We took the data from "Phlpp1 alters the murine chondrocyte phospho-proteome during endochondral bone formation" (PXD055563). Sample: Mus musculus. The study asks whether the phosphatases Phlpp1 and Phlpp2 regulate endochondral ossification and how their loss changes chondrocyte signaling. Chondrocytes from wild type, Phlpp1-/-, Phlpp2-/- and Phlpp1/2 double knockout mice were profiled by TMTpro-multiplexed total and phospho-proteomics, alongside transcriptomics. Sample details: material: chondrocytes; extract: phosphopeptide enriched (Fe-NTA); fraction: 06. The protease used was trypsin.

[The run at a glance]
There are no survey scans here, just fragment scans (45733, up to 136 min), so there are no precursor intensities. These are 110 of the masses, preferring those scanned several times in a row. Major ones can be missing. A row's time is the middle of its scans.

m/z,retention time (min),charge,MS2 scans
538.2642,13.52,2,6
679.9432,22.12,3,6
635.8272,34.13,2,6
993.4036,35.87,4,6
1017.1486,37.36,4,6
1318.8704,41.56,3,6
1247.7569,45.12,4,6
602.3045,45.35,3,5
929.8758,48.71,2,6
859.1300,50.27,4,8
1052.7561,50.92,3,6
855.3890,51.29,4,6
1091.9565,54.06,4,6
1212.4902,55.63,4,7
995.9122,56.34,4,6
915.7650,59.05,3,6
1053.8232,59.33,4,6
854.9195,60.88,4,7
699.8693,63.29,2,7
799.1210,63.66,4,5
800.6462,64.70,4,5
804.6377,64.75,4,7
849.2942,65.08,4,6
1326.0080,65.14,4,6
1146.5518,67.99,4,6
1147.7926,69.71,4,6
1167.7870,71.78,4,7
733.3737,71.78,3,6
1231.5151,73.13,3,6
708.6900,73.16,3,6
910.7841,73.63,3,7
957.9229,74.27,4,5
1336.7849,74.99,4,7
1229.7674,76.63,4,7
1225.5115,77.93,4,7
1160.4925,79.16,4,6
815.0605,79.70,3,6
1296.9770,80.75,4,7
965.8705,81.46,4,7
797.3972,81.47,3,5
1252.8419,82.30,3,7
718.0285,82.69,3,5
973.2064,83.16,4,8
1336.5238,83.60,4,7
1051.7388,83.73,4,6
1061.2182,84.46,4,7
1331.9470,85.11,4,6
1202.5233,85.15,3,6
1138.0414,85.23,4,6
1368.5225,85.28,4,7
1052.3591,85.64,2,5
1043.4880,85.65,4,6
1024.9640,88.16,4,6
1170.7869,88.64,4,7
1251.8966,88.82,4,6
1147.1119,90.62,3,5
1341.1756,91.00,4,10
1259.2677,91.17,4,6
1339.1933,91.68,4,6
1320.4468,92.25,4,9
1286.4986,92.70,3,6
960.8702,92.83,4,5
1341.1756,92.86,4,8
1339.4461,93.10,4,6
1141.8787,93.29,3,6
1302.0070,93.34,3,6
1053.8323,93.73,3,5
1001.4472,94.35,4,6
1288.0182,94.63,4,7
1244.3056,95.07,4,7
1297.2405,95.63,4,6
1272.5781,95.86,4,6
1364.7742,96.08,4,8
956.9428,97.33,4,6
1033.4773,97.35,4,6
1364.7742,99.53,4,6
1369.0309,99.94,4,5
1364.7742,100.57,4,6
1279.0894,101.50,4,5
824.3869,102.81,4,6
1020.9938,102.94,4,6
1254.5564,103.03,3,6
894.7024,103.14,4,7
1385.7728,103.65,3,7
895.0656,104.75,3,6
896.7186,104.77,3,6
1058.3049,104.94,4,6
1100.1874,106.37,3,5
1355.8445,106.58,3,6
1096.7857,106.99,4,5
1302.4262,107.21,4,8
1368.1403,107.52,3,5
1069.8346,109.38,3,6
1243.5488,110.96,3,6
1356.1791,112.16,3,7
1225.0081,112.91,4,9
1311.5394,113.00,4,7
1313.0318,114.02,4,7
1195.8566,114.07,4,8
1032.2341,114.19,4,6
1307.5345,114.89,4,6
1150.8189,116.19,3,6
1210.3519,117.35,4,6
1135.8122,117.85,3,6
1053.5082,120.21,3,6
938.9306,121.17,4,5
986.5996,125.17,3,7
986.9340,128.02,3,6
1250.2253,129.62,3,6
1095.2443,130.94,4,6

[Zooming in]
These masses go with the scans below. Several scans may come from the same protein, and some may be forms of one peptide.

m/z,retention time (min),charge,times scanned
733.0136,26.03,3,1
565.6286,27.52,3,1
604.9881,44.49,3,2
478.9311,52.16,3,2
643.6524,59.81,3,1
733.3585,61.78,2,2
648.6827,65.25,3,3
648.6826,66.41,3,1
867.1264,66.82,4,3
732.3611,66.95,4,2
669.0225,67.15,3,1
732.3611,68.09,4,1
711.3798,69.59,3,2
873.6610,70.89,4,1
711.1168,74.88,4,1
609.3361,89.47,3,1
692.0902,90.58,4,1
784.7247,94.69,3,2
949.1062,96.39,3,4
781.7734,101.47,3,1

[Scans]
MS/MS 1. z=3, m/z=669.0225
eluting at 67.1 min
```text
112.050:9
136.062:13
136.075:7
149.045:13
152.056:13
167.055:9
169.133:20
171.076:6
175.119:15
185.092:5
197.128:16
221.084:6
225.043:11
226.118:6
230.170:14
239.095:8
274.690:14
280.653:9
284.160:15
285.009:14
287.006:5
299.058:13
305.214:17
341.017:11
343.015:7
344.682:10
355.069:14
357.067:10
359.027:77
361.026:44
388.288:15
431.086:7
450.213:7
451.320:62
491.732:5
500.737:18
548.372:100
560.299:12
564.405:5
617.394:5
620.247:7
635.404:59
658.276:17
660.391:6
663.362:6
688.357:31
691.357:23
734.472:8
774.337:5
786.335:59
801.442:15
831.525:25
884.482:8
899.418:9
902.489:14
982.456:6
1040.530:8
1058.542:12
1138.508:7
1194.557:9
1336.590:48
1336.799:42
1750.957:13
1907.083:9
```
Potential peptides:
1. (tmtpro)-S(ph)GEQITSSPVSPK(tmtpro) (high)
Protein: Inositol hexakisphosphate and diphosphoinositol-pentakisphosphate kinase (Ppip5k2, E9Q9J4)
Peak assignments:
```text
112.050:9 ?
136.062:13 ?
136.075:7 ?
149.045:13 ?
152.056:13 ?
167.055:9 ?
169.133:20 ?
171.076:6 ?
175.119:15 ?
185.092:5 ?
197.128:16 ?
221.084:6 ?
225.043:11 ?
226.118:6 ?
230.170:14 ?
239.095:8 ?
274.690:14 y2^2
280.653:9 ?
284.160:15 int(SPV)
285.009:14 ?
287.006:5 ?
299.058:13 ?
305.214:17 tag ion
341.017:11 ?
343.015:7 ?
344.682:10 ?
355.069:14 ?
357.067:10 ?
359.027:77 ?
361.026:44 ?
388.288:15 ?
431.086:7 ?
450.213:7 ?
451.320:62 y1
491.732:5 ?
500.737:18 ?
548.372:100 y2
560.299:12 b3-H3PO4
564.405:5 ?
617.394:5 y3-H2O
620.247:7 ?
635.404:59 y3
658.276:17 b3
660.391:6 ?
663.362:6 ?
688.357:31 b4-H3PO4
691.357:23 ?
734.472:8 y4
774.337:5 ?
786.335:59 b4
801.442:15 b5-H3PO4
831.525:25 y5
884.482:8 ?
899.418:9 b5
902.489:14 b6-H3PO4
982.456:6 b6-H2O
1040.530:8 ?
1058.542:12 ?
1138.508:7 ?
1194.557:9 ?
1336.590:48 ?
1336.799:42 ?
1750.957:13 ?
1907.083:9 ?
```

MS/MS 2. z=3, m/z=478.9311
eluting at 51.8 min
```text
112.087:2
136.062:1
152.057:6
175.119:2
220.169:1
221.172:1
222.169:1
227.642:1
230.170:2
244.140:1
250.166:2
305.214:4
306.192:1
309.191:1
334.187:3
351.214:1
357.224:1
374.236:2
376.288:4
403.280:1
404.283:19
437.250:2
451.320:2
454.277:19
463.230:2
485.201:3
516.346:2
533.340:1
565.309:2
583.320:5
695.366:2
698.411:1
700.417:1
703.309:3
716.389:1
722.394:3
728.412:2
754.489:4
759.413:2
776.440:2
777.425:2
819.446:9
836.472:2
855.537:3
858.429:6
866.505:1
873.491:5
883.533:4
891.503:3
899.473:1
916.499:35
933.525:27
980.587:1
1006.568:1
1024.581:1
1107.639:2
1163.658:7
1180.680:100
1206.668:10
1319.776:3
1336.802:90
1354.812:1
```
Potential peptides:
1. (tmtpro)-VPPREPLS(ph)R (high)
Protein: ERBB receptor feedback inhibitor 1 (Errfi1, Q99JZ7)
Peak assignments:
```text
112.087:2 R-NH3 immonium
136.062:1 ?
152.057:6 ?
175.119:2 y1
220.169:1 ?
221.172:1 ?
222.169:1 ?
227.642:1 y4-H3PO4^2
230.170:2 ?
244.140:1 y2-H3PO4
250.166:2 ?
305.214:4 tag ion
306.192:1 ?
309.191:1 ?
334.187:3 ?
351.214:1 int(PPR)
357.224:1 y3-H3PO4
374.236:2 ?
376.288:4 a1
403.280:1 ?
404.283:19 b1
437.250:2 ?
451.320:2 ?
454.277:19 y4-H3PO4
463.230:2 ?
485.201:3 ?
516.346:2 ?
533.340:1 ?
565.309:2 ?
583.320:5 y5-H3PO4
695.366:2 ?
698.411:1 ?
700.417:1 ?
703.309:3 ?
716.389:1 ?
722.394:3 ?
728.412:2 ?
754.489:4 b4
759.413:2 ?
776.440:2 ?
777.425:2 ?
819.446:9 ?
836.472:2 y7-H3PO4
855.537:3 a5
858.429:6 ?
866.505:1 b5-NH3
873.491:5 ?
883.533:4 b5
891.503:3 ?
899.473:1 ?
916.499:35 ?
933.525:27 y8-H3PO4
980.587:1 b6
1006.568:1 ?
1024.581:1 ?
1107.639:2 ?
1163.658:7 ?
1180.680:100 ?
1206.668:10 ?
1319.776:3 ?
1336.802:90 ?
1354.812:1 ?
```

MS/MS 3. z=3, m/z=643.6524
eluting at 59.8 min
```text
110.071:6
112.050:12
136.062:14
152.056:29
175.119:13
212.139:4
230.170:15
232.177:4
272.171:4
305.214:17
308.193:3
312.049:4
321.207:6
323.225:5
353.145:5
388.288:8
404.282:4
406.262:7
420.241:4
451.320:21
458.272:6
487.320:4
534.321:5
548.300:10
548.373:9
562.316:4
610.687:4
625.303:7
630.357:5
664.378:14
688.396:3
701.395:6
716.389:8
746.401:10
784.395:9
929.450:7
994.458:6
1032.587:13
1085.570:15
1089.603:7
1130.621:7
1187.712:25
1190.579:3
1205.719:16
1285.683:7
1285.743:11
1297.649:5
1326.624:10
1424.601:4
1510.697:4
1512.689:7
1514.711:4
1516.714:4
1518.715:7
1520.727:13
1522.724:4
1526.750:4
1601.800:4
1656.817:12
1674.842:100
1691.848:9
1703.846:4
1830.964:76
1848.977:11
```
Potential peptides:
1. (tmtpro)-GEGPAVPGDT(ph)PPPTPR (fairly high)
Protein: Liprin-alpha-3 (Ppfia3, P60469)
Peak assignments:
```text
110.071:6 ?
112.050:12 ?
136.062:14 ?
152.056:29 ?
175.119:13 y1
212.139:4 ?
230.170:15 ?
232.177:4 ?
272.171:4 y2
305.214:17 tag ion
308.193:3 ?
312.049:4 ?
321.207:6 ?
323.225:5 ?
353.145:5 ?
388.288:8 ?
404.282:4 ?
406.262:7 ?
420.241:4 ?
451.320:21 ?
458.272:6 ?
487.320:4 ?
534.321:5 ?
548.300:10 b3
548.373:9 ?
562.316:4 ?
610.687:4 ?
625.303:7 ?
630.357:5 ?
664.378:14 y6
688.396:3 a5
701.395:6 ?
716.389:8 b5
746.401:10 ?
784.395:9 ?
929.450:7 ?
994.458:6 ?
1032.587:13 ?
1085.570:15 ?
1089.603:7 ?
1130.621:7 ?
1187.712:25 ?
1190.579:3 ?
1205.719:16 ?
1285.683:7 ?
1285.743:11 ?
1297.649:5 ?
1326.624:10 ?
1424.601:4 ?
1510.697:4 ?
1512.689:7 ?
1514.711:4 ?
1516.714:4 ?
1518.715:7 ?
1520.727:13 ?
1522.724:4 ?
1526.750:4 ?
1601.800:4 ?
1656.817:12 ?
1674.842:100 ?
1691.848:9 ?
1703.846:4 ?
1830.964:76 ?
1848.977:11 ?
```

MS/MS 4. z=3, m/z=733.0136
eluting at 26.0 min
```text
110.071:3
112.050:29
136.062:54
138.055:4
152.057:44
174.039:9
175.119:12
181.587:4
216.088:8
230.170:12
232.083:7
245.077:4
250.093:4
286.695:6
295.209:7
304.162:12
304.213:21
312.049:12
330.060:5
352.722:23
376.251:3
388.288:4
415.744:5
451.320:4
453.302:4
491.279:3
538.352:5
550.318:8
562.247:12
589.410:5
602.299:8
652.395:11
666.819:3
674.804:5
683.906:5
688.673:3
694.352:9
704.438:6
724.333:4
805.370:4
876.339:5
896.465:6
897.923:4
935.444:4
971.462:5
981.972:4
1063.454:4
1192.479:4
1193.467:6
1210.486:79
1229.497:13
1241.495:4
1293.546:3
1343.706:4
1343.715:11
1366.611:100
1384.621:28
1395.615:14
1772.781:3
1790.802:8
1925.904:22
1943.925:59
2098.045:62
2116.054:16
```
Potential peptides: no peptide assigned

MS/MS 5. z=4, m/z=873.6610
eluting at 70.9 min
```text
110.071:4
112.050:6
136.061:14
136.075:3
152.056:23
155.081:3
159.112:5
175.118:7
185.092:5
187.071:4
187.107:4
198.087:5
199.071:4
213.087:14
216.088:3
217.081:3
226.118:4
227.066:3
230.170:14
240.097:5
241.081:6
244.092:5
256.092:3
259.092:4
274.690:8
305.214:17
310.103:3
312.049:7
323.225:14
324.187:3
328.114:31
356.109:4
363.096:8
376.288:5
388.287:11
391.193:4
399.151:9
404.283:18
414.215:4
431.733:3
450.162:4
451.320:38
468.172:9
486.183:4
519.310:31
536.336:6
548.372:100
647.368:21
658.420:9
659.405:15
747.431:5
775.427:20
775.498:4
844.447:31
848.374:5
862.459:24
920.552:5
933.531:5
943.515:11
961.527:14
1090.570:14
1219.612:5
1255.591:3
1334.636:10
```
Potential peptides:
1. (tmtpro)-VDQQSVEEDQS(ph)TGETDPDDASVVQPK(tmtpro) (very low)
2. (tmtpro)-VDQQSVEEDQSTGETDPDDAS(ph)VVQPK(tmtpro) (very low)
3. (tmtpro)-VDQQSVEEDQSTGET(ph)DPDDASVVQPK(tmtpro) (very low)
4. (tmtpro)-VDQQSVEEDQST(ph)GETDPDDASVVQPK(tmtpro) (very low)
The peaks do not settle the modification site.
Protein: Zinc finger protein 654 (Znf654, Q9DAU9)
Peak assignments (best match):
```text
110.071:4 ?
112.050:6 ?
136.061:14 ?
136.075:3 ?
152.056:23 ?
155.081:3 ?
159.112:5 int(SV-CO)
175.118:7 ?
185.092:5 int(DP-CO)
187.071:4 int(GE)
187.107:4 int(SV)
198.087:5 ?
199.071:4 int(TD-H2O)
213.087:14 int(DP)
216.088:3 ?
217.081:3 int(TD)
226.118:4 int(QP)
227.066:3 ?
230.170:14 ?
240.097:5 ?
241.081:6 int(EE-H2O)
244.092:5 int(DQ)
256.092:3 ?
259.092:4 int(EE)
274.690:8 y2^2
305.214:17 tag ion
310.103:3 ?
312.049:7 ?
323.225:14 ?
324.187:3 ?
328.114:31 int(DPD)
356.109:4 ?
363.096:8 ?
376.288:5 a1
388.287:11 ?
391.193:4 ?
399.151:9 int(PDDA)
404.283:18 b1
414.215:4 ?
431.733:3 ?
450.162:4 ?
451.320:38 y1
468.172:9 ?
486.183:4 int(PDDAS)
519.310:31 b2
536.336:6 ?
548.372:100 y2
647.368:21 b3
658.420:9 y3-H2O
659.405:15 y3-NH3
747.431:5 a4
775.427:20 b4
775.498:4 y4
844.447:31 b5-H2O
848.374:5 ?
862.459:24 b5
920.552:5 ?
933.531:5 a6
943.515:11 b6-H2O
961.527:14 b6
1090.570:14 b7
1219.612:5 b8
1255.591:3 ?
1334.636:10 b9
```

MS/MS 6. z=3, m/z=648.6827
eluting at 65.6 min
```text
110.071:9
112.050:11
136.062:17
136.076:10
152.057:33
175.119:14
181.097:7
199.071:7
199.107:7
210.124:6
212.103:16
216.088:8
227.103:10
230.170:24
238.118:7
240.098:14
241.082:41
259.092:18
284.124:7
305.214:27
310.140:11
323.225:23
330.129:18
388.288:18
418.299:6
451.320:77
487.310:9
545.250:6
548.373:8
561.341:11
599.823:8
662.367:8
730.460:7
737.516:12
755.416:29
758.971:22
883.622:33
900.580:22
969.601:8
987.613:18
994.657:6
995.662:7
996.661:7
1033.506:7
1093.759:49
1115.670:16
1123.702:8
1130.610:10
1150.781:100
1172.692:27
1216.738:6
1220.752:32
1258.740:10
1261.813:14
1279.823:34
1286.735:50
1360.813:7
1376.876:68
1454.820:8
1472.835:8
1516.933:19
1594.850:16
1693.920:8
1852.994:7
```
Potential peptides:
1. (ac)-SEAGT(ph)PEGPIK(tmtpro)K(tmtpro) (high)
Protein: Musculoskeletal embryonic nuclear protein 1 (Mustn1, Q99JI1)
Peak assignments:
```text
110.071:9 ?
112.050:11 ?
136.062:17 ?
136.076:10 ?
152.057:33 ?
175.119:14 ?
181.097:7 ?
199.071:7 ?
199.107:7 int(PE-CO)
210.124:6 ?
212.103:16 ?
216.088:8 ?
227.103:10 int(PE)
230.170:24 ?
238.118:7 ?
240.098:14 ?
241.082:41 b2-H2O
259.092:18 b2
284.124:7 int(PEG)
305.214:27 tag ion
310.140:11 ?
323.225:23 ?
330.129:18 b3
388.288:18 ?
418.299:6 ?
451.320:77 y1
487.310:9 ?
545.250:6 ?
548.373:8 ?
561.341:11 ?
599.823:8 ?
662.367:8 ?
730.460:7 y8-H3PO4^2
737.516:12 ?
755.416:29 ?
758.971:22 y9-H3PO4^2
883.622:33 y2
900.580:22 ?
969.601:8 ?
987.613:18 ?
994.657:6 ?
995.662:7 ?
996.661:7 ?
1033.506:7 ?
1093.759:49 y4
1115.670:16 ?
1123.702:8 ?
1130.610:10 ?
1150.781:100 y5
1172.692:27 ?
1216.738:6 ?
1220.752:32 ?
1258.740:10 ?
1261.813:14 y6-H2O
1279.823:34 y6
1286.735:50 ?
1360.813:7 ?
1376.876:68 y7
1454.820:8 ?
1472.835:8 ?
1516.933:19 y9-H3PO4
1594.850:16 ?
1693.920:8 ?
1852.994:7 ?
```

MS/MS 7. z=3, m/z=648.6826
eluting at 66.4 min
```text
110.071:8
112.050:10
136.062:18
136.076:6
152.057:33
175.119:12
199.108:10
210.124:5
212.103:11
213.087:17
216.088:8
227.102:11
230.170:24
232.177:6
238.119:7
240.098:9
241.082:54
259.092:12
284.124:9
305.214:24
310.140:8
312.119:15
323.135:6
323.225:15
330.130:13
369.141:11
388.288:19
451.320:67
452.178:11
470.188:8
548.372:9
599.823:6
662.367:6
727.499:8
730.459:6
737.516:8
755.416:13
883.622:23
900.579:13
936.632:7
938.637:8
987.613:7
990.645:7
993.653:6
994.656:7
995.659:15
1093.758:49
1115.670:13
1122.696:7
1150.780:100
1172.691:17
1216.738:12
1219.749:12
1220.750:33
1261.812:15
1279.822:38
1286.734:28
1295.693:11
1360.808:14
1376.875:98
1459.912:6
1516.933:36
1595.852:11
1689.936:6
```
Same precursor as scan 6. Recurring here: that scan's b2, b3, y1, y2, y4, y5, y6 and y7.
Potential peptides:
1. (ac)-SEAGT(ph)PEGPIK(tmtpro)K(tmtpro) (fairly high)
Protein: Musculoskeletal embryonic nuclear protein 1 (Mustn1, Q99JI1)
Peak assignments:
```text
110.071:8 ?
112.050:10 ?
136.062:18 ?
136.076:6 ?
152.057:33 ?
175.119:12 ?
199.108:10 int(PE-CO)
210.124:5 ?
212.103:11 ?
213.087:17 ?
216.088:8 ?
227.102:11 int(PE)
230.170:24 ?
232.177:6 ?
238.119:7 ?
240.098:9 ?
241.082:54 b2-H2O
259.092:12 b2
284.124:9 int(PEG)
305.214:24 tag ion
310.140:8 ?
312.119:15 b3-H2O
323.135:6 ?
323.225:15 ?
330.130:13 b3
369.141:11 b4-H2O
388.288:19 ?
451.320:67 y1
452.178:11 ?
470.188:8 b5-H3PO4
548.372:9 ?
599.823:6 ?
662.367:6 ?
727.499:8 ?
730.459:6 y8-H3PO4^2
737.516:8 ?
755.416:13 ?
883.622:23 y2
900.579:13 ?
936.632:7 ?
938.637:8 ?
987.613:7 ?
990.645:7 ?
993.653:6 ?
994.656:7 ?
995.659:15 ?
1093.758:49 y4
1115.670:13 ?
1122.696:7 ?
1150.780:100 y5
1172.691:17 ?
1216.738:12 ?
1219.749:12 ?
1220.750:33 ?
1261.812:15 y6-H2O
1279.822:38 y6
1286.734:28 ?
1295.693:11 ?
1360.808:14 ?
1376.875:98 y7
1459.912:6 y8-H3PO4
1516.933:36 y9-H3PO4
1595.852:11 ?
1689.936:6 ?
```

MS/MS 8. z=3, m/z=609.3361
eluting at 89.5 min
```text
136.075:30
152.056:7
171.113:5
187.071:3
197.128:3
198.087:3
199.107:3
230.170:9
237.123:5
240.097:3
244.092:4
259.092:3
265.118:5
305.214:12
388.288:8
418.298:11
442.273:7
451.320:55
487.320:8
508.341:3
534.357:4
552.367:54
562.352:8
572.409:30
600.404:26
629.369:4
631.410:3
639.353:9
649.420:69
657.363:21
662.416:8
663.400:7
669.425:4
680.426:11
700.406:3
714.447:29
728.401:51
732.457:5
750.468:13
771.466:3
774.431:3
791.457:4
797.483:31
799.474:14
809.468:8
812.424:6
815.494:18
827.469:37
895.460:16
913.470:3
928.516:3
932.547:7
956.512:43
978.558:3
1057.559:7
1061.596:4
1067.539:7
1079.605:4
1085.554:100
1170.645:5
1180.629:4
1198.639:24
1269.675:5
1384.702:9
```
Potential peptides:
1. (tmtpro)-IS(ph)LNTYTPTK(tmtpro) (high)
Protein: Inositol hexakisphosphate and diphosphoinositol-pentakisphosphate kinase (Ppip5k2, E9Q9J4)
Peak assignments:
```text
136.075:30 Y immonium
152.056:7 ?
171.113:5 ?
187.071:3 ?
197.128:3 ?
198.087:3 ?
199.107:3 ?
230.170:9 ?
237.123:5 ?
240.097:3 ?
244.092:4 ?
259.092:3 ?
265.118:5 ?
305.214:12 tag ion
388.288:8 ?
418.298:11 b1
442.273:7 ?
451.320:55 y1
487.320:8 b2-H3PO4
508.341:3 ?
534.357:4 y2-H2O
552.367:54 y2
562.352:8 ?
572.409:30 ?
600.404:26 b3-H3PO4
629.369:4 ?
631.410:3 y3-H2O
639.353:9 ?
649.420:69 y3
657.363:21 ?
662.416:8 ?
663.400:7 ?
669.425:4 ?
680.426:11 ?
700.406:3 ?
714.447:29 b4-H3PO4
728.401:51 ?
732.457:5 y4-H2O
750.468:13 y4
771.466:3 ?
774.431:3 ?
791.457:4 ?
797.483:31 ?
799.474:14 ?
809.468:8 ?
812.424:6 b4
815.494:18 b5-H3PO4
827.469:37 ?
895.460:16 b5-H2O
913.470:3 b5
928.516:3 ?
932.547:7 ?
956.512:43 ?
978.558:3 b6-H3PO4
1057.559:7 ?
1061.596:4 ?
1067.539:7 ?
1079.605:4 b7-H3PO4
1085.554:100 ?
1170.645:5 ?
1180.629:4 ?
1198.639:24 ?
1269.675:5 ?
1384.702:9 ?
```

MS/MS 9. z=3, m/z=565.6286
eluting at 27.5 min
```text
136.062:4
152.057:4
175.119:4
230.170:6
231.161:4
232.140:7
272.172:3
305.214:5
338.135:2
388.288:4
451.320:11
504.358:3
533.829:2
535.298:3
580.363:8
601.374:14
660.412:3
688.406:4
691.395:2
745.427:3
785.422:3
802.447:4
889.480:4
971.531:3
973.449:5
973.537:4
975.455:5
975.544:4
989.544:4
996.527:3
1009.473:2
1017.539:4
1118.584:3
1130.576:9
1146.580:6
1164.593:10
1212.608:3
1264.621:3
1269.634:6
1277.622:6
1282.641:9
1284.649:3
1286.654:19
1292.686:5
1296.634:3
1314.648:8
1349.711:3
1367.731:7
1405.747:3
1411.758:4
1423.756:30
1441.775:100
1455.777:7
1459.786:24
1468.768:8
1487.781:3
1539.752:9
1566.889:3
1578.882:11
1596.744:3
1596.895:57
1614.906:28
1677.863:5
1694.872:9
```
Potential peptides:
1. (tmtpro)-RAS(ph)SGGSQEK(tmtpro) (medium)
2. (tmtpro)-RASS(ph)GGSQEK(tmtpro) (very low)
The peaks do not settle the modification site.
Protein: Lysine-specific demethylase 9 (Rsbn1, Q80T69)
Peak assignments (best match):
```text
136.062:4 ?
152.057:4 ?
175.119:4 ?
230.170:6 ?
231.161:4 b1^2
232.140:7 ?
272.172:3 ?
305.214:5 tag ion
338.135:2 ?
388.288:4 ?
451.320:11 y1
504.358:3 a2
533.829:2 ?
535.298:3 ?
580.363:8 y2
601.374:14 b3-H3PO4
660.412:3 ?
688.406:4 b4-H3PO4
691.395:2 y3-NH3
745.427:3 b5-H3PO4
785.422:3 ?
802.447:4 b6-H3PO4
889.480:4 b7-H3PO4
971.531:3 ?
973.449:5 ?
973.537:4 ?
975.455:5 ?
975.544:4 ?
989.544:4 ?
996.527:3 y7
1009.473:2 ?
1017.539:4 b8-H3PO4
1118.584:3 ?
1130.576:9 ?
1146.580:6 b9-H3PO4
1164.593:10 ?
1212.608:3 ?
1264.621:3 ?
1269.634:6 ?
1277.622:6 ?
1282.641:9 ?
1284.649:3 ?
1286.654:19 ?
1292.686:5 ?
1296.634:3 ?
1314.648:8 ?
1349.711:3 ?
1367.731:7 ?
1405.747:3 ?
1411.758:4 ?
1423.756:30 ?
1441.775:100 ?
1455.777:7 ?
1459.786:24 ?
1468.768:8 ?
1487.781:3 ?
1539.752:9 ?
1566.889:3 ?
1578.882:11 ?
1596.744:3 ?
1596.895:57 ?
1614.906:28 ?
1677.863:5 ?
1694.872:9 parent
```

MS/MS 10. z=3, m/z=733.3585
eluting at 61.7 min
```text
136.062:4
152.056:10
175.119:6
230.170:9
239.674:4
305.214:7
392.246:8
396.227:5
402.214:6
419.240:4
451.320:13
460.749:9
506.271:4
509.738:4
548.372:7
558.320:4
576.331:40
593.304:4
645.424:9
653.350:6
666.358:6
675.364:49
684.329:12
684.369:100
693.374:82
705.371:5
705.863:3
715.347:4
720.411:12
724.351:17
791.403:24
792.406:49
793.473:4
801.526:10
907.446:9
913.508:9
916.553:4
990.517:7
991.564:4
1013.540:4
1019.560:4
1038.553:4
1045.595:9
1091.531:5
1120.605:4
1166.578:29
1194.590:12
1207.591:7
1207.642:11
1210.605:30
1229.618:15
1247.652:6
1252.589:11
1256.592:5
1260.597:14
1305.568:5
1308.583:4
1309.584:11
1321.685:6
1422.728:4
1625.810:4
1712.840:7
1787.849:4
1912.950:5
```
Potential peptides:
1. (tmtpro)-TS(ph)NTYSDEDRPPK(tmtpro) (low)
2. (tmtpro)-T(ph)SNTYSDEDRPPK(tmtpro) (low)
3. (tmtpro)-TSNT(ph)YSDEDRPPK(tmtpro) (very low)
The peaks do not settle the modification site.
Protein: ERBB receptor feedback inhibitor 1 (Errfi1, Q99JZ7)
Peak assignments (best match):
```text
136.062:4 ?
152.056:10 ?
175.119:6 ?
230.170:9 ?
239.674:4 ?
305.214:7 tag ion
392.246:8 ?
396.227:5 ?
402.214:6 ?
419.240:4 ?
451.320:13 y1
460.749:9 ?
506.271:4 ?
509.738:4 ?
548.372:7 y2
558.320:4 ?
576.331:40 ?
593.304:4 ?
645.424:9 y3
653.350:6 ?
666.358:6 ?
675.364:49 ?
684.329:12 ?
684.369:100 ?
693.374:82 ?
705.371:5 ?
705.863:3 y9^2
715.347:4 ?
720.411:12 ?
724.351:17 ?
791.403:24 ?
792.406:49 ?
793.473:4 ?
801.526:10 y4
907.446:9 ?
913.508:9 ?
916.553:4 y5
990.517:7 ?
991.564:4 ?
1013.540:4 ?
1019.560:4 ?
1038.553:4 ?
1045.595:9 y6
1091.531:5 ?
1120.605:4 ?
1166.578:29 ?
1194.590:12 ?
1207.591:7 ?
1207.642:11 ?
1210.605:30 ?
1229.618:15 ?
1247.652:6 y8
1252.589:11 ?
1256.592:5 ?
1260.597:14 ?
1305.568:5 ?
1308.583:4 ?
1309.584:11 ?
1321.685:6 ?
1422.728:4 ?
1625.810:4 y11
1712.840:7 ?
1787.849:4 ?
1912.950:5 ?
```

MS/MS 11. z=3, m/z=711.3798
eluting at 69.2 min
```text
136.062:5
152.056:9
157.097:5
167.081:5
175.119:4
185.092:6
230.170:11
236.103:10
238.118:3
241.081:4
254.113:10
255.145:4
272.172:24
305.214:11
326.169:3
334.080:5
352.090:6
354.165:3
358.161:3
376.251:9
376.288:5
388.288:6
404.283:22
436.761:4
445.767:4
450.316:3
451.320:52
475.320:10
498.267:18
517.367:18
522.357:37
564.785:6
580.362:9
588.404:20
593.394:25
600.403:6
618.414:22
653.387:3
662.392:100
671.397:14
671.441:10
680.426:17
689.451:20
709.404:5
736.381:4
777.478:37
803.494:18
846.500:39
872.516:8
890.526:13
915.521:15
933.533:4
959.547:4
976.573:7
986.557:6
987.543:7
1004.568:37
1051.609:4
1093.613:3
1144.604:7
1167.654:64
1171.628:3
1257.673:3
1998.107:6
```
Potential peptides:
1. (tmtpro)-VLTANSNPSS(ph)PSAAK(tmtpro) (fairly high)
2. (tmtpro)-VLTANSNPS(ph)SPSAAK(tmtpro) (very low)
The peaks do not settle the modification site.
Protein: MRG/MORF4L-binding protein (Mrgbp, Q9DAT2)
Peak assignments (best match):
```text
136.062:5 ?
152.056:9 ?
157.097:5 int(PS-CO)
167.081:5 int(PS-H2O)
175.119:4 ?
185.092:6 int(PS)
230.170:11 ?
236.103:10 ?
238.118:3 ?
241.081:4 ?
254.113:10 ?
255.145:4 ?
272.172:24 ?
305.214:11 tag ion
326.169:3 ?
334.080:5 int(PSS(ph)-H2O)
352.090:6 int(PSS(ph))
354.165:3 ?
358.161:3 ?
376.251:9 ?
376.288:5 a1
388.288:6 ?
404.283:22 b1
436.761:4 ?
445.767:4 ?
450.316:3 ?
451.320:52 y1
475.320:10 ?
498.267:18 ?
517.367:18 b2
522.357:37 y2
564.785:6 y8^2
580.362:9 ?
588.404:20 ?
593.394:25 y3
600.403:6 b3-H2O
618.414:22 b3
653.387:3 ?
662.392:100 ?
671.397:14 ?
671.441:10 b4-H2O
680.426:17 y4
689.451:20 b4
709.404:5 ?
736.381:4 ?
777.478:37 y5
803.494:18 b5
846.500:39 y6-H3PO4
872.516:8 b6-H2O
890.526:13 b6
915.521:15 ?
933.533:4 y7-H3PO4
959.547:4 ?
976.573:7 a7
986.557:6 b7-H2O
987.543:7 b7-NH3
1004.568:37 b7
1051.609:4 ?
1093.613:3 ?
1144.604:7 ?
1167.654:64 ?
1171.628:3 b9-NH3
1257.673:3 b10-H3PO4
1998.107:6 ?
```

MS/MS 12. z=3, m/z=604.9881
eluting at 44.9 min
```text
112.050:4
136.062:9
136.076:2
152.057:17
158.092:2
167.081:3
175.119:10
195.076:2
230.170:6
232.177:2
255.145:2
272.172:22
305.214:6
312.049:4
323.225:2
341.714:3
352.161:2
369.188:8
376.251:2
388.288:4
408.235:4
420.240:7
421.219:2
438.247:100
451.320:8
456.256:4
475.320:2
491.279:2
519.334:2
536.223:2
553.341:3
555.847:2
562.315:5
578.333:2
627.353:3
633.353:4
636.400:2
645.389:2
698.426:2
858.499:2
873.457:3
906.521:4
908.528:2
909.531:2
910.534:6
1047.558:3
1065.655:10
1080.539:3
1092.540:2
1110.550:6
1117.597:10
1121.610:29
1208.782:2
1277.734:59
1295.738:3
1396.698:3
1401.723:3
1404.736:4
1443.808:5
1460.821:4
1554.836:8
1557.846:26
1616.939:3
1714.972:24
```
Potential peptides:
1. (tmtpro)-DAAAK(tmtpro)PDPS(ph)PR (high)
Protein: Retrotransposon-derived protein PEG10 (Peg10, Q7TN75)
Peak assignments:
```text
112.050:4 ?
136.062:9 ?
136.076:2 ?
152.057:17 ?
158.092:2 y1-NH3
167.081:3 ?
175.119:10 y1
195.076:2 ?
230.170:6 ?
232.177:2 ?
255.145:2 y2-NH3
272.172:22 y2
305.214:6 tag ion
312.049:4 ?
323.225:2 ?
341.714:3 ?
352.161:2 ?
369.188:8 ?
376.251:2 ?
388.288:4 ?
408.235:4 ?
420.240:7 b1
421.219:2 ?
438.247:100 y4-H3PO4
451.320:8 ?
456.256:4 ?
475.320:2 ?
491.279:2 b2
519.334:2 ?
536.223:2 y4
553.341:3 ?
555.847:2 ?
562.315:5 b3
578.333:2 ?
627.353:3 ?
633.353:4 b4
636.400:2 ?
645.389:2 int(K(tmtpro)PD)
698.426:2 ?
858.499:2 ?
873.457:3 ?
906.521:4 ?
908.528:2 ?
909.531:2 ?
910.534:6 ?
1047.558:3 ?
1065.655:10 b5
1080.539:3 ?
1092.540:2 ?
1110.550:6 ?
1117.597:10 ?
1121.610:29 ?
1208.782:2 ?
1277.734:59 b7
1295.738:3 y10-H3PO4
1396.698:3 ?
1401.723:3 ?
1404.736:4 ?
1443.808:5 b9-H3PO4
1460.821:4 ?
1554.836:8 ?
1557.846:26 ?
1616.939:3 ?
1714.972:24 ?
```

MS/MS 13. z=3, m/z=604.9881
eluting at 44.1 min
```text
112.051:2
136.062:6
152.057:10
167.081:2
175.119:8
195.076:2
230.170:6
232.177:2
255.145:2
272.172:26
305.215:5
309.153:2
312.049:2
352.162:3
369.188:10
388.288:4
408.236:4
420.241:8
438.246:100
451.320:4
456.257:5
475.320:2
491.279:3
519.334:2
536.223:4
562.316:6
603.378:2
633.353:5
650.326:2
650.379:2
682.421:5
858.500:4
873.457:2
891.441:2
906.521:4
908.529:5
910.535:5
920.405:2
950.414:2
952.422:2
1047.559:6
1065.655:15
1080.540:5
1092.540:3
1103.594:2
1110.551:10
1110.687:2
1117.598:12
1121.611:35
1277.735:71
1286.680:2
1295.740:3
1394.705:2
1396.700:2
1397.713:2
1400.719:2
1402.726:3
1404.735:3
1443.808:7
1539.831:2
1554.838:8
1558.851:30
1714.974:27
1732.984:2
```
The same precursor as scan 12. The peaks in common include scan 12's b2, b3, b4, b5, b7, y1, y2 and y4.
Potential peptides:
1. (tmtpro)-DAAAK(tmtpro)PDPS(ph)PR (high)
Protein: Retrotransposon-derived protein PEG10 (Peg10, Q7TN75)
Peak assignments:
```text
112.051:2 ?
136.062:6 ?
152.057:10 ?
167.081:2 ?
175.119:8 y1
195.076:2 ?
230.170:6 ?
232.177:2 ?
255.145:2 y2-NH3
272.172:26 y2
305.215:5 tag ion
309.153:2 ?
312.049:2 ?
352.162:3 ?
369.188:10 ?
388.288:4 ?
408.236:4 ?
420.241:8 b1
438.246:100 y4-H3PO4
451.320:4 ?
456.257:5 ?
475.320:2 ?
491.279:3 b2
519.334:2 ?
536.223:4 y4
562.316:6 b3
603.378:2 ?
633.353:5 b4
650.326:2 y6-H3PO4
650.379:2 ?
682.421:5 ?
858.500:4 ?
873.457:2 ?
891.441:2 ?
906.521:4 ?
908.529:5 ?
910.535:5 ?
920.405:2 ?
950.414:2 ?
952.422:2 ?
1047.559:6 ?
1065.655:15 b5
1080.540:5 ?
1092.540:3 ?
1103.594:2 ?
1110.551:10 ?
1110.687:2 ?
1117.598:12 ?
1121.611:35 ?
1277.735:71 b7
1286.680:2 ?
1295.740:3 y10-H3PO4
1394.705:2 ?
1396.700:2 ?
1397.713:2 ?
1400.719:2 ?
1402.726:3 ?
1404.735:3 ?
1443.808:7 b9-H3PO4
1539.831:2 ?
1554.838:8 ?
1558.851:30 ?
1714.974:27 ?
1732.984:2 ?
```

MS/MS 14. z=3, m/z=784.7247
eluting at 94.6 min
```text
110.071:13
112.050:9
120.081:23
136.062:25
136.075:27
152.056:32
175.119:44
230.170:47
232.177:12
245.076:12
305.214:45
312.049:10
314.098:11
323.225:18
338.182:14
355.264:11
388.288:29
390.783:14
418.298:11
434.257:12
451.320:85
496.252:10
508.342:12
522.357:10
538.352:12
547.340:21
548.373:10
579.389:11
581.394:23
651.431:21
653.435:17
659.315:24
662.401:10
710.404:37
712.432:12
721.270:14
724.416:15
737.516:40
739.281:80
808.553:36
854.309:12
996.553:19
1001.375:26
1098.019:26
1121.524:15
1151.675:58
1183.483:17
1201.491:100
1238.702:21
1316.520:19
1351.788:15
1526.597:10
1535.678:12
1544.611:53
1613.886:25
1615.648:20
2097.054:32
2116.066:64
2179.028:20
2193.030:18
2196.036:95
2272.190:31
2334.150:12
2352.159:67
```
Potential peptides:
1. (tmtpro)-K(tmtpro)APMDSLFDY(ph)GTYR (high)
Protein: Transient receptor potential cation channel subfamily V member 4 (Trpv4, Q9EPK8)
Peak assignments:
```text
110.071:13 ?
112.050:9 ?
120.081:23 F immonium
136.062:25 ?
136.075:27 Y immonium
152.056:32 ?
175.119:44 y1
230.170:47 ?
232.177:12 ?
245.076:12 ?
305.214:45 tag ion
312.049:10 ?
314.098:11 ?
323.225:18 ?
338.182:14 y2
355.264:11 ?
388.288:29 ?
390.783:14 ?
418.298:11 ?
434.257:12 ?
451.320:85 ?
496.252:10 y4
508.342:12 ?
522.357:10 ?
538.352:12 ?
547.340:21 ?
548.373:10 ?
579.389:11 ?
581.394:23 ?
651.431:21 ?
653.435:17 ?
659.315:24 ?
662.401:10 ?
710.404:37 ?
712.432:12 ?
721.270:14 y5-H2O
724.416:15 ?
737.516:40 b1
739.281:80 y5
808.553:36 b2
854.309:12 y6
996.553:19 ?
1001.375:26 y7
1098.019:26 ?
1121.524:15 ?
1151.675:58 b5
1183.483:17 y9-H2O
1201.491:100 y9
1238.702:21 b6
1316.520:19 y10
1351.788:15 b7
1526.597:10 y12-H2O
1535.678:12 ?
1544.611:53 y12
1613.886:25 b9
1615.648:20 y13
2097.054:32 ?
2116.066:64 ?
2179.028:20 ?
2193.030:18 ?
2196.036:95 ?
2272.190:31 ?
2334.150:12 ?
2352.159:67 parent
```

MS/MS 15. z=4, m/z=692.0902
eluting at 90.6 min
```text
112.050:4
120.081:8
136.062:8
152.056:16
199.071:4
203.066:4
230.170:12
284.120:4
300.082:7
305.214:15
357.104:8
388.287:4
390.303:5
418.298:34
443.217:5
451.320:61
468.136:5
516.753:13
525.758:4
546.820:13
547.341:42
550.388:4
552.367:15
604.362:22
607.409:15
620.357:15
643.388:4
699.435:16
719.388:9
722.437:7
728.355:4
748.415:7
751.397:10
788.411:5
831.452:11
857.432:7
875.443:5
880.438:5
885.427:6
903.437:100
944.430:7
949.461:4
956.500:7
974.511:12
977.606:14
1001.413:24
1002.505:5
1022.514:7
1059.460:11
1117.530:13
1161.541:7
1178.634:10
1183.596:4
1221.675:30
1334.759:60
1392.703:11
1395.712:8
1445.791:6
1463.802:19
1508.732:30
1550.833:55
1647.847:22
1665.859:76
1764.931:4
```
Potential peptides:
1. (tmtpro)-LEGDS(ph)DVDSELEDRVDGVK(tmtpro) (high)
Protein: Unconventional myosin-XVIIIa (Myo18a, Q9JMH9)
Peak assignments:
```text
112.050:4 ?
120.081:8 ?
136.062:8 ?
152.056:16 ?
199.071:4 ?
203.066:4 int(DS)
230.170:12 ?
284.120:4 ?
300.082:7 ?
305.214:15 tag ion
357.104:8 ?
388.287:4 ?
390.303:5 a1
418.298:34 b1
443.217:5 ?
451.320:61 y1
468.136:5 ?
516.753:13 ?
525.758:4 ?
546.820:13 y7^2
547.341:42 b2
550.388:4 y2
552.367:15 ?
604.362:22 b3
607.409:15 y3
620.357:15 ?
643.388:4 ?
699.435:16 ?
719.388:9 b4
722.437:7 y4
728.355:4 ?
748.415:7 ?
751.397:10 ?
788.411:5 b5-H3PO4
831.452:11 ?
857.432:7 ?
875.443:5 ?
880.438:5 ?
885.427:6 ?
903.437:100 b6-H3PO4
944.430:7 ?
949.461:4 ?
956.500:7 ?
974.511:12 ?
977.606:14 y6
1001.413:24 b6
1002.505:5 b7-H3PO4
1022.514:7 ?
1059.460:11 ?
1117.530:13 b8-H3PO4
1161.541:7 ?
1178.634:10 ?
1183.596:4 ?
1221.675:30 y8
1334.759:60 y9
1392.703:11 ?
1395.712:8 ?
1445.791:6 y10-H2O
1463.802:19 y10
1508.732:30 ?
1550.833:55 y11
1647.847:22 y12-H2O
1665.859:76 y12
1764.931:4 y13
```

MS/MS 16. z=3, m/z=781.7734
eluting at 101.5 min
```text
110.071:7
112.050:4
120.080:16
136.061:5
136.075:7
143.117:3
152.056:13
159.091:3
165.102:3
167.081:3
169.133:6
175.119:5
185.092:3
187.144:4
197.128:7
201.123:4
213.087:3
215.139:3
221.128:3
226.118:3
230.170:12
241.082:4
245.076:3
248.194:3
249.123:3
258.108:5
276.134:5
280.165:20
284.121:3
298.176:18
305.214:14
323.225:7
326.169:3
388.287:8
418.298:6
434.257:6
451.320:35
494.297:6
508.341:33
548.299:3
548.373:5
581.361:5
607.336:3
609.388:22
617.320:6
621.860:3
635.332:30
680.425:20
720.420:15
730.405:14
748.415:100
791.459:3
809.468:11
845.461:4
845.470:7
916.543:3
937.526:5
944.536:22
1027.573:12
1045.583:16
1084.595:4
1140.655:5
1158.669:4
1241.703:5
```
Potential peptides:
1. (tmtpro)-EGGSIPVTLTFQEATGK(tmtpro) (high)
Protein: Cytosolic non-specific dipeptidase (Cndp2, Q9D1A2)
Peak assignments:
```text
110.071:7 ?
112.050:4 ?
120.080:16 F immonium
136.061:5 ?
136.075:7 ?
143.117:3 ?
152.056:13 ?
159.091:3 ?
165.102:3 ?
167.081:3 ?
169.133:6 int(PV-CO)
175.119:5 ?
185.092:3 ?
187.144:4 int(TL-CO)
197.128:7 int(PV)
201.123:4 int(SI)
213.087:3 ?
215.139:3 int(TL)
221.128:3 int(TF-CO)
226.118:3 ?
230.170:12 ?
241.082:4 ?
245.076:3 ?
248.194:3 ?
249.123:3 int(TF)
258.108:5 int(QE)
276.134:5 int(FQ)
280.165:20 int(SIP-H2O)
284.121:3 ?
298.176:18 int(SIP)
305.214:14 tag ion
323.225:7 ?
326.169:3 ?
388.287:8 ?
418.298:6 ?
434.257:6 b1
451.320:35 y1
494.297:6 ?
508.341:33 y2
548.299:3 b3
548.373:5 ?
581.361:5 ?
607.336:3 a4
609.388:22 y3
617.320:6 b4-H2O
621.860:3 ?
635.332:30 b4
680.425:20 y4
720.420:15 a5
730.405:14 b5-H2O
748.415:100 b5
791.459:3 y5-H2O
809.468:11 y5
845.461:4 ?
845.470:7 b6
916.543:3 a7
937.526:5 y6
944.536:22 b7
1027.573:12 b8-H2O
1045.583:16 b8
1084.595:4 y7
1140.655:5 b9-H2O
1158.669:4 b9
1241.703:5 b10-H2O
```

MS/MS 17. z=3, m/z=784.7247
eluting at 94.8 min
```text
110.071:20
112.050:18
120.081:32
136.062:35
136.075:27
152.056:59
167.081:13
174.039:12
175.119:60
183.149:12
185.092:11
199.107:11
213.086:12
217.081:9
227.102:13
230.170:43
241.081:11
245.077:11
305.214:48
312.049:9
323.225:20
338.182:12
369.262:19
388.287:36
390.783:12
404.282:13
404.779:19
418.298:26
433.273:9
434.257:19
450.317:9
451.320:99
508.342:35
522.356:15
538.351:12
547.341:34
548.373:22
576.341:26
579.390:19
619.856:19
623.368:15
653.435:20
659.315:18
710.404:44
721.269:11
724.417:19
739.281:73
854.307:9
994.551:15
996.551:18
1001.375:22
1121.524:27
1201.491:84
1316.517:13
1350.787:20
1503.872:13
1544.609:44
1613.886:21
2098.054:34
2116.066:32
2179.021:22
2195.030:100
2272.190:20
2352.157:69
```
Same precursor as scan 14 and at about the same time. The peaks in common include that scan's y1, y2, y5, y6, y7, y9, y10 and y12.
Potential peptides:
1. (tmtpro)-K(tmtpro)APMDSLFDY(ph)GTYR (fairly high)
2. (tmtpro)-K(tmtpro)APMDSLFDYGTY(ph)R (very low)
The peaks do not settle the modification site.
Protein: Transient receptor potential cation channel subfamily V member 4 (Trpv4, Q9EPK8)
Peak assignments (best match):
```text
110.071:20 ?
112.050:18 ?
120.081:32 F immonium
136.062:35 ?
136.075:27 Y immonium
152.056:59 ?
167.081:13 ?
174.039:12 ?
175.119:60 y1
183.149:12 ?
185.092:11 ?
199.107:11 ?
213.086:12 ?
217.081:9 ?
227.102:13 ?
230.170:43 ?
241.081:11 ?
245.077:11 ?
305.214:48 tag ion
312.049:9 ?
323.225:20 ?
338.182:12 y2
369.262:19 b1^2
388.287:36 ?
390.783:12 ?
404.282:13 ?
404.779:19 b2^2
418.298:26 ?
433.273:9 ?
434.257:19 ?
450.317:9 ?
451.320:99 ?
508.342:35 ?
522.356:15 ?
538.351:12 ?
547.341:34 ?
548.373:22 ?
576.341:26 b5^2
579.390:19 ?
619.856:19 b6^2
623.368:15 ?
653.435:20 ?
659.315:18 ?
710.404:44 ?
721.269:11 y5-H2O
724.417:19 ?
739.281:73 y5
854.307:9 y6
994.551:15 ?
996.551:18 ?
1001.375:22 y7
1121.524:27 ?
1201.491:84 y9
1316.517:13 y10
1350.787:20 ?
1503.872:13 ?
1544.609:44 y12
1613.886:21 b9
2098.054:34 ?
2116.066:32 ?
2179.021:22 ?
2195.030:100 ?
2272.190:20 ?
2352.157:69 parent
```

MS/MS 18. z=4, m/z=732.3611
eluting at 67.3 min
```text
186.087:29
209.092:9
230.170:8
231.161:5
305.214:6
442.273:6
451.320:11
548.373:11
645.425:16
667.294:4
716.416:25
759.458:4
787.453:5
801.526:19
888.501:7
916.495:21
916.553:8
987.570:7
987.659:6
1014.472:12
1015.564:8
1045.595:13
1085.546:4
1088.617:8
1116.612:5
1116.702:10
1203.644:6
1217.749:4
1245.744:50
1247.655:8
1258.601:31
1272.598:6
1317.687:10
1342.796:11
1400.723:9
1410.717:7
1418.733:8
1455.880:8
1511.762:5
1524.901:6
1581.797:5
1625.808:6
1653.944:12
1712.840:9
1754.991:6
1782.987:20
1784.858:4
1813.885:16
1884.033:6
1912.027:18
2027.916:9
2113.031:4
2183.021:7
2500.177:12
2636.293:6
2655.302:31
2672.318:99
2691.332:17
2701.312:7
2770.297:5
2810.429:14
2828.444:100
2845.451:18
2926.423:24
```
Potential peptides:
1. (tmtpro)-RWS(ph)AEVTSNTYSDEDRPPK(tmtpro) (high)
Protein: ERBB receptor feedback inhibitor 1 (Errfi1, Q99JZ7)
Peak assignments:
```text
186.087:29 ?
209.092:9 ?
230.170:8 ?
231.161:5 b1^2
305.214:6 tag ion
442.273:6 ?
451.320:11 y1
548.373:11 y2
645.425:16 y3
667.294:4 ?
716.416:25 b3-H3PO4
759.458:4 ?
787.453:5 b4-H3PO4
801.526:19 y4
888.501:7 ?
916.495:21 b5-H3PO4
916.553:8 y5
987.570:7 ?
987.659:6 ?
1014.472:12 b5
1015.564:8 b6-H3PO4
1045.595:13 y6
1085.546:4 ?
1088.617:8 ?
1116.612:5 b7-H3PO4
1116.702:10 ?
1203.644:6 b8-H3PO4
1217.749:4 ?
1245.744:50 ?
1247.655:8 y8
1258.601:31 ?
1272.598:6 ?
1317.687:10 b9-H3PO4
1342.796:11 ?
1400.723:9 ?
1410.717:7 y9
1418.733:8 b10-H3PO4
1455.880:8 ?
1511.762:5 y10
1524.901:6 ?
1581.797:5 b11-H3PO4
1625.808:6 y11
1653.944:12 ?
1712.840:9 y12
1754.991:6 ?
1782.987:20 ?
1784.858:4 ?
1813.885:16 y13
1884.033:6 ?
1912.027:18 ?
2027.916:9 b15-H3PO4
2113.031:4 y16
2183.021:7 ?
2500.177:12 ?
2636.293:6 ?
2655.302:31 ?
2672.318:99 ?
2691.332:17 ?
2701.312:7 ?
2770.297:5 ?
2810.429:14 ?
2828.444:100 ?
2845.451:18 ?
2926.423:24 parent
```

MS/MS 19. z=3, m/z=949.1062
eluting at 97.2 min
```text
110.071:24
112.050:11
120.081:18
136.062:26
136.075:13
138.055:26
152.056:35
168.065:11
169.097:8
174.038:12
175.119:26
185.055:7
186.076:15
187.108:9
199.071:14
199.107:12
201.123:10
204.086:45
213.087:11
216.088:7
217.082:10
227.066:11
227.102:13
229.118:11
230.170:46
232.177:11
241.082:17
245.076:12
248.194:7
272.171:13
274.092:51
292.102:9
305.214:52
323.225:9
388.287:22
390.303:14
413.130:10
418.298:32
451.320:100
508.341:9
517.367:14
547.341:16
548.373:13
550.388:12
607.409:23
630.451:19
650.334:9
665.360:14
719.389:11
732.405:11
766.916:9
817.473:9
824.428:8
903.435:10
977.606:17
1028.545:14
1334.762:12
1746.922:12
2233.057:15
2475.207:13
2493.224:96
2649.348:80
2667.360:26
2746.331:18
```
Against scan 15, the neutral mass is about 79.97 Da heavier. The peaks in common include scan 15's b1, b2, b4, y1, y2, y3, y6 and y9.
Potential peptides:
1. (tmtpro)-LEGDS(ph)DVDS(ph)ELEDRVDGVK(tmtpro) (high)
Protein: Unconventional myosin-XVIIIa (Myo18a, Q9JMH9)
Peak assignments:
```text
110.071:24 ?
112.050:11 ?
120.081:18 ?
136.062:26 ?
136.075:13 ?
138.055:26 ?
152.056:35 ?
168.065:11 ?
169.097:8 ?
174.038:12 ?
175.119:26 ?
185.055:7 ?
186.076:15 ?
187.108:9 ?
199.071:14 ?
199.107:12 ?
201.123:10 ?
204.086:45 ?
213.087:11 ?
216.088:7 ?
217.082:10 ?
227.066:11 ?
227.102:13 ?
229.118:11 ?
230.170:46 ?
232.177:11 ?
241.082:17 ?
245.076:12 ?
248.194:7 ?
272.171:13 ?
274.092:51 ?
292.102:9 ?
305.214:52 tag ion
323.225:9 ?
388.287:22 ?
390.303:14 a1
413.130:10 ?
418.298:32 b1
451.320:100 y1
508.341:9 ?
517.367:14 ?
547.341:16 b2
548.373:13 ?
550.388:12 y2
607.409:23 y3
630.451:19 ?
650.334:9 ?
665.360:14 ?
719.389:11 b4
732.405:11 y10^2
766.916:9 y11-H3PO4^2
817.473:9 ?
824.428:8 y12-H3PO4^2
903.435:10 b6-H3PO4
977.606:17 y6
1028.545:14 ?
1334.762:12 y9
1746.922:12 y13-H3PO4
2233.057:15 ?
2475.207:13 ?
2493.224:96 ?
2649.348:80 ?
2667.360:26 ?
2746.331:18 ?
```

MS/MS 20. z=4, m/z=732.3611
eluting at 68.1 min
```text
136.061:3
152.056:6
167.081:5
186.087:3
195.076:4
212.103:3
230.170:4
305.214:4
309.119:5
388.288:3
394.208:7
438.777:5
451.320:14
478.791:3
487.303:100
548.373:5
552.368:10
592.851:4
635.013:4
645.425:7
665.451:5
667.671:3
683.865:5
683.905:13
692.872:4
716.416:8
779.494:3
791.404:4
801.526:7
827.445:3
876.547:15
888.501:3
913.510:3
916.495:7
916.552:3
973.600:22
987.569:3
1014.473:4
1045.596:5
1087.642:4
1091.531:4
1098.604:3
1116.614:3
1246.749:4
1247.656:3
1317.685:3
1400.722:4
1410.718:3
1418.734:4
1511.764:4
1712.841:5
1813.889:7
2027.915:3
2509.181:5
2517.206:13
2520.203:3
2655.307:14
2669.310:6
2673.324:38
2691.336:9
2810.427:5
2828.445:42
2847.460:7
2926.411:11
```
Same precursor as scan 18. Shared peaks include that scan's y4, y5, y6, y8, y9, y10, y12 and y13.
Potential peptides:
1. (tmtpro)-RWS(ph)AEVTSNTYSDEDRPPK(tmtpro) (high)
Protein: ERBB receptor feedback inhibitor 1 (Errfi1, Q99JZ7)
Peak assignments:
```text
136.061:3 ?
152.056:6 ?
167.081:5 ?
186.087:3 ?
195.076:4 ?
212.103:3 ?
230.170:4 ?
305.214:4 tag ion
309.119:5 ?
388.288:3 ?
394.208:7 ?
438.777:5 ?
451.320:14 y1
478.791:3 ?
487.303:100 ?
548.373:5 y2
552.368:10 ?
592.851:4 ?
635.013:4 ?
645.425:7 y3
665.451:5 ?
667.671:3 ?
683.865:5 ?
683.905:13 ?
692.872:4 ?
716.416:8 b3-H3PO4
779.494:3 ?
791.404:4 b11-H3PO4^2
801.526:7 y4
827.445:3 ?
876.547:15 ?
888.501:3 ?
913.510:3 ?
916.495:7 b5-H3PO4
916.552:3 y5
973.600:22 ?
987.569:3 ?
1014.473:4 b5
1045.596:5 y6
1087.642:4 ?
1091.531:4 y17-H3PO4^2
1098.604:3 ?
1116.614:3 b7-H3PO4
1246.749:4 ?
1247.656:3 y8
1317.685:3 b9-H3PO4
1400.722:4 ?
1410.718:3 y9
1418.734:4 b10-H3PO4
1511.764:4 y10
1712.841:5 y12
1813.889:7 y13
2027.915:3 b15-H3PO4
2509.181:5 ?
2517.206:13 ?
2520.203:3 ?
2655.307:14 ?
2669.310:6 ?
2673.324:38 ?
2691.336:9 ?
2810.427:5 ?
2828.445:42 ?
2847.460:7 ?
2926.411:11 parent
```

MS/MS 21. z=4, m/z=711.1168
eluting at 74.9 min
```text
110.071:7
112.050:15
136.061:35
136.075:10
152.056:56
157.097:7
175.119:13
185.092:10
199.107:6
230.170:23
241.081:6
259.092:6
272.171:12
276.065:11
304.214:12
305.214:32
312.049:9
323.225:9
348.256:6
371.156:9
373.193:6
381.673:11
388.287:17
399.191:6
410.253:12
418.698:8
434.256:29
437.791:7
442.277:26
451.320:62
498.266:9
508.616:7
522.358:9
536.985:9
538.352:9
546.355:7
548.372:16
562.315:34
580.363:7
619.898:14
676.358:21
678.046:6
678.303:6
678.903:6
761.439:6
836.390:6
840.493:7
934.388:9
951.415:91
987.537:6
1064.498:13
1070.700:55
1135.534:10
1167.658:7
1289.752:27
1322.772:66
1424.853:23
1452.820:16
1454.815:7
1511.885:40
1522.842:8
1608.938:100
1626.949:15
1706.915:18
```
Potential peptides:
1. (tmtpro)-EQNC(cam)DLAPSGEVS(ph)PVK(tmtpro)PLGR (high)
Protein: Microprocessor complex subunit DGCR8 (Dgcr8, Q9EQM6)
Peak assignments:
```text
110.071:7 ?
112.050:15 ?
136.061:35 ?
136.075:10 ?
152.056:56 ?
157.097:7 int(PS-CO)
175.119:13 y1
185.092:10 int(PS)
199.107:6 ?
230.170:23 ?
241.081:6 ?
259.092:6 ?
272.171:12 ?
276.065:11 int(C(cam)D)
304.214:12 ?
305.214:32 tag ion
312.049:9 ?
323.225:9 ?
348.256:6 ?
371.156:9 int(PSGE)
373.193:6 ?
381.673:11 ?
388.287:17 ?
399.191:6 ?
410.253:12 ?
418.698:8 ?
434.256:29 b1
437.791:7 y5^2
442.277:26 y4
451.320:62 ?
498.266:9 ?
508.616:7 ?
522.358:9 ?
536.985:9 ?
538.352:9 ?
546.355:7 ?
548.372:16 ?
562.315:34 b2
580.363:7 ?
619.898:14 y9-H3PO4^2
676.358:21 b3
678.046:6 ?
678.303:6 ?
678.903:6 ?
761.439:6 ?
836.390:6 b4
840.493:7 y14-H3PO4^2
934.388:9 b5-NH3
951.415:91 b5
987.537:6 ?
1064.498:13 b6
1070.700:55 y7
1135.534:10 b7
1167.658:7 ?
1289.752:27 ?
1322.772:66 ?
1424.853:23 y11-H3PO4
1452.820:16 ?
1454.815:7 ?
1511.885:40 y12-H3PO4
1522.842:8 y11
1608.938:100 y13-H3PO4
1626.949:15 ?
1706.915:18 y13
```

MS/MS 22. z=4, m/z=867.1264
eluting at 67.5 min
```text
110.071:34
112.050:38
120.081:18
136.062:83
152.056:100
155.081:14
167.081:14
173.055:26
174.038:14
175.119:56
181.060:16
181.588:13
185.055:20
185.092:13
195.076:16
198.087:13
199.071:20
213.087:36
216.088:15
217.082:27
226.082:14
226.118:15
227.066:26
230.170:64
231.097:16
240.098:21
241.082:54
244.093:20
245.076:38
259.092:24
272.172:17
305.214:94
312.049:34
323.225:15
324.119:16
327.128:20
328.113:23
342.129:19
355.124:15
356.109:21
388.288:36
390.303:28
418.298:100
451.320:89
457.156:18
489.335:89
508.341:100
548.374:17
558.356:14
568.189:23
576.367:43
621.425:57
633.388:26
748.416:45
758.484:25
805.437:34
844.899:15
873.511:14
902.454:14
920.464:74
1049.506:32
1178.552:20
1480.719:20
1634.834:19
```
Potential peptides:
1. (tmtpro)-LASGDGDEEQDEET(ph)EDEETEDHLGK(tmtpro) (low)
2. (tmtpro)-LASGDGDEEQDEETEDEET(ph)EDHLGK(tmtpro) (low)
The peaks do not settle the modification site.
Protein: Probable ATP-dependent RNA helicase DDX10 (Ddx10, Q80Y44)
Peak assignments (best match):
```text
110.071:34 H immonium
112.050:38 ?
120.081:18 ?
136.062:83 ?
152.056:100 ?
155.081:14 ?
167.081:14 ?
173.055:26 int(GD)
174.038:14 ?
175.119:56 ?
181.060:16 ?
181.588:13 ?
185.055:20 ?
185.092:13 ?
195.076:16 ?
198.087:13 ?
199.071:20 ?
213.087:36 int(ET-H2O)
216.088:15 ?
217.082:27 int(DE-CO)
226.082:14 ?
226.118:15 ?
227.066:26 int(DE-H2O)
230.170:64 ?
231.097:16 int(ET)
240.098:21 ?
241.082:54 int(EE-H2O)
244.093:20 int(QD)
245.076:38 int(DE)
259.092:24 int(EE)
272.172:17 ?
305.214:94 tag ion
312.049:34 ?
323.225:15 ?
324.119:16 ?
327.128:20 ?
328.113:23 ?
342.129:19 ?
355.124:15 ?
356.109:21 ?
388.288:36 ?
390.303:28 a1
418.298:100 b1
451.320:89 y1
457.156:18 ?
489.335:89 b2
508.341:100 y2
548.374:17 a3
558.356:14 b3-H2O
568.189:23 ?
576.367:43 b3
621.425:57 y3
633.388:26 b4
748.416:45 b5
758.484:25 y4
805.437:34 b6
844.899:15 y12-H3PO4^2
873.511:14 y5
902.454:14 b7-H2O
920.464:74 b7
1049.506:32 b8
1178.552:20 b9
1480.719:20 ?
1634.834:19 ?
```

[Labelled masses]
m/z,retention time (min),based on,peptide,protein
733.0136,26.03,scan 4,unknown,-
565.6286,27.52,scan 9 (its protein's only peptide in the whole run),(tmtpro)-RAS(ph)SGGSQEK(tmtpro) (site uncertain),Rsbn1 (rests on one peptide)
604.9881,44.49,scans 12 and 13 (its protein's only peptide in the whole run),(tmtpro)-DAAAK(tmtpro)PDPS(ph)PR,Peg10 (rests on one peptide)
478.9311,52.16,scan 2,(tmtpro)-VPPREPLS(ph)R,Errfi1
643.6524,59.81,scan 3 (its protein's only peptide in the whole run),(tmtpro)-GEGPAVPGDT(ph)PPPTPR,Ppfia3 (rests on one peptide)
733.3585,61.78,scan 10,(tmtpro)-TS(ph)NTYSDEDRPPK(tmtpro) (site uncertain),Errfi1
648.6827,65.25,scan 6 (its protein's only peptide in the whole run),(ac)-SEAGT(ph)PEGPIK(tmtpro)K(tmtpro),Mustn1 (rests on one peptide)
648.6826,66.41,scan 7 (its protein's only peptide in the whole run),(ac)-SEAGT(ph)PEGPIK(tmtpro)K(tmtpro),Mustn1 (rests on one peptide)
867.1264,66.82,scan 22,(tmtpro)-LASGDGDEEQDEET(ph)EDEETEDHLGK(tmtpro) (site uncertain),Ddx10
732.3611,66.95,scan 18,(tmtpro)-RWS(ph)AEVTSNTYSDEDRPPK(tmtpro),Errfi1
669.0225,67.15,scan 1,(tmtpro)-S(ph)GEQITSSPVSPK(tmtpro),Ppip5k2
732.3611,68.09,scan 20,(tmtpro)-RWS(ph)AEVTSNTYSDEDRPPK(tmtpro),Errfi1
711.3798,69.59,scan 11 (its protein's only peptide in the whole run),(tmtpro)-VLTANSNPSS(ph)PSAAK(tmtpro) (site uncertain),Mrgbp (rests on one peptide)
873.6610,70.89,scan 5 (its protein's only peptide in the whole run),(tmtpro)-VDQQSVEEDQS(ph)TGETDPDDASVVQPK(tmtpro) (site uncertain),Znf654 (rests on one peptide)
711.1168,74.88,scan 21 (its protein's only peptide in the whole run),(tmtpro)-EQNC(cam)DLAPSGEVS(ph)PVK(tmtpro)PLGR,Dgcr8 (rests on one peptide)
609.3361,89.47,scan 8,(tmtpro)-IS(ph)LNTYTPTK(tmtpro),Ppip5k2
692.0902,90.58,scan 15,(tmtpro)-LEGDS(ph)DVDSELEDRVDGVK(tmtpro),Myo18a
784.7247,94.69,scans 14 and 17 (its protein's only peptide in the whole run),(tmtpro)-K(tmtpro)APMDSLFDY(ph)GTYR,Trpv4 (rests on one peptide)
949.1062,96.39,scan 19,(tmtpro)-LEGDS(ph)DVDS(ph)ELEDRVDGVK(tmtpro),Myo18a
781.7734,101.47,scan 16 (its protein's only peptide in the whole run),(tmtpro)-EGGSIPVTLTFQEATGK(tmtpro),Cndp2 (rests on one peptide)

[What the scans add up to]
- Scans 1 and 8: 2 peptides of Inositol hexakisphosphate and diphosphoinositol-pentakisphosphate kinase (Ppip5k2, E9Q9J4). These scans cover residues 1005-1017 and 1178-1187 of its 1242 residues.
- Scans 2, 10, 18 and 20: 3 peptides of ERBB receptor feedback inhibitor 1 (Errfi1, Q99JZ7). These scans cover residues 299-326 of its 461 residues.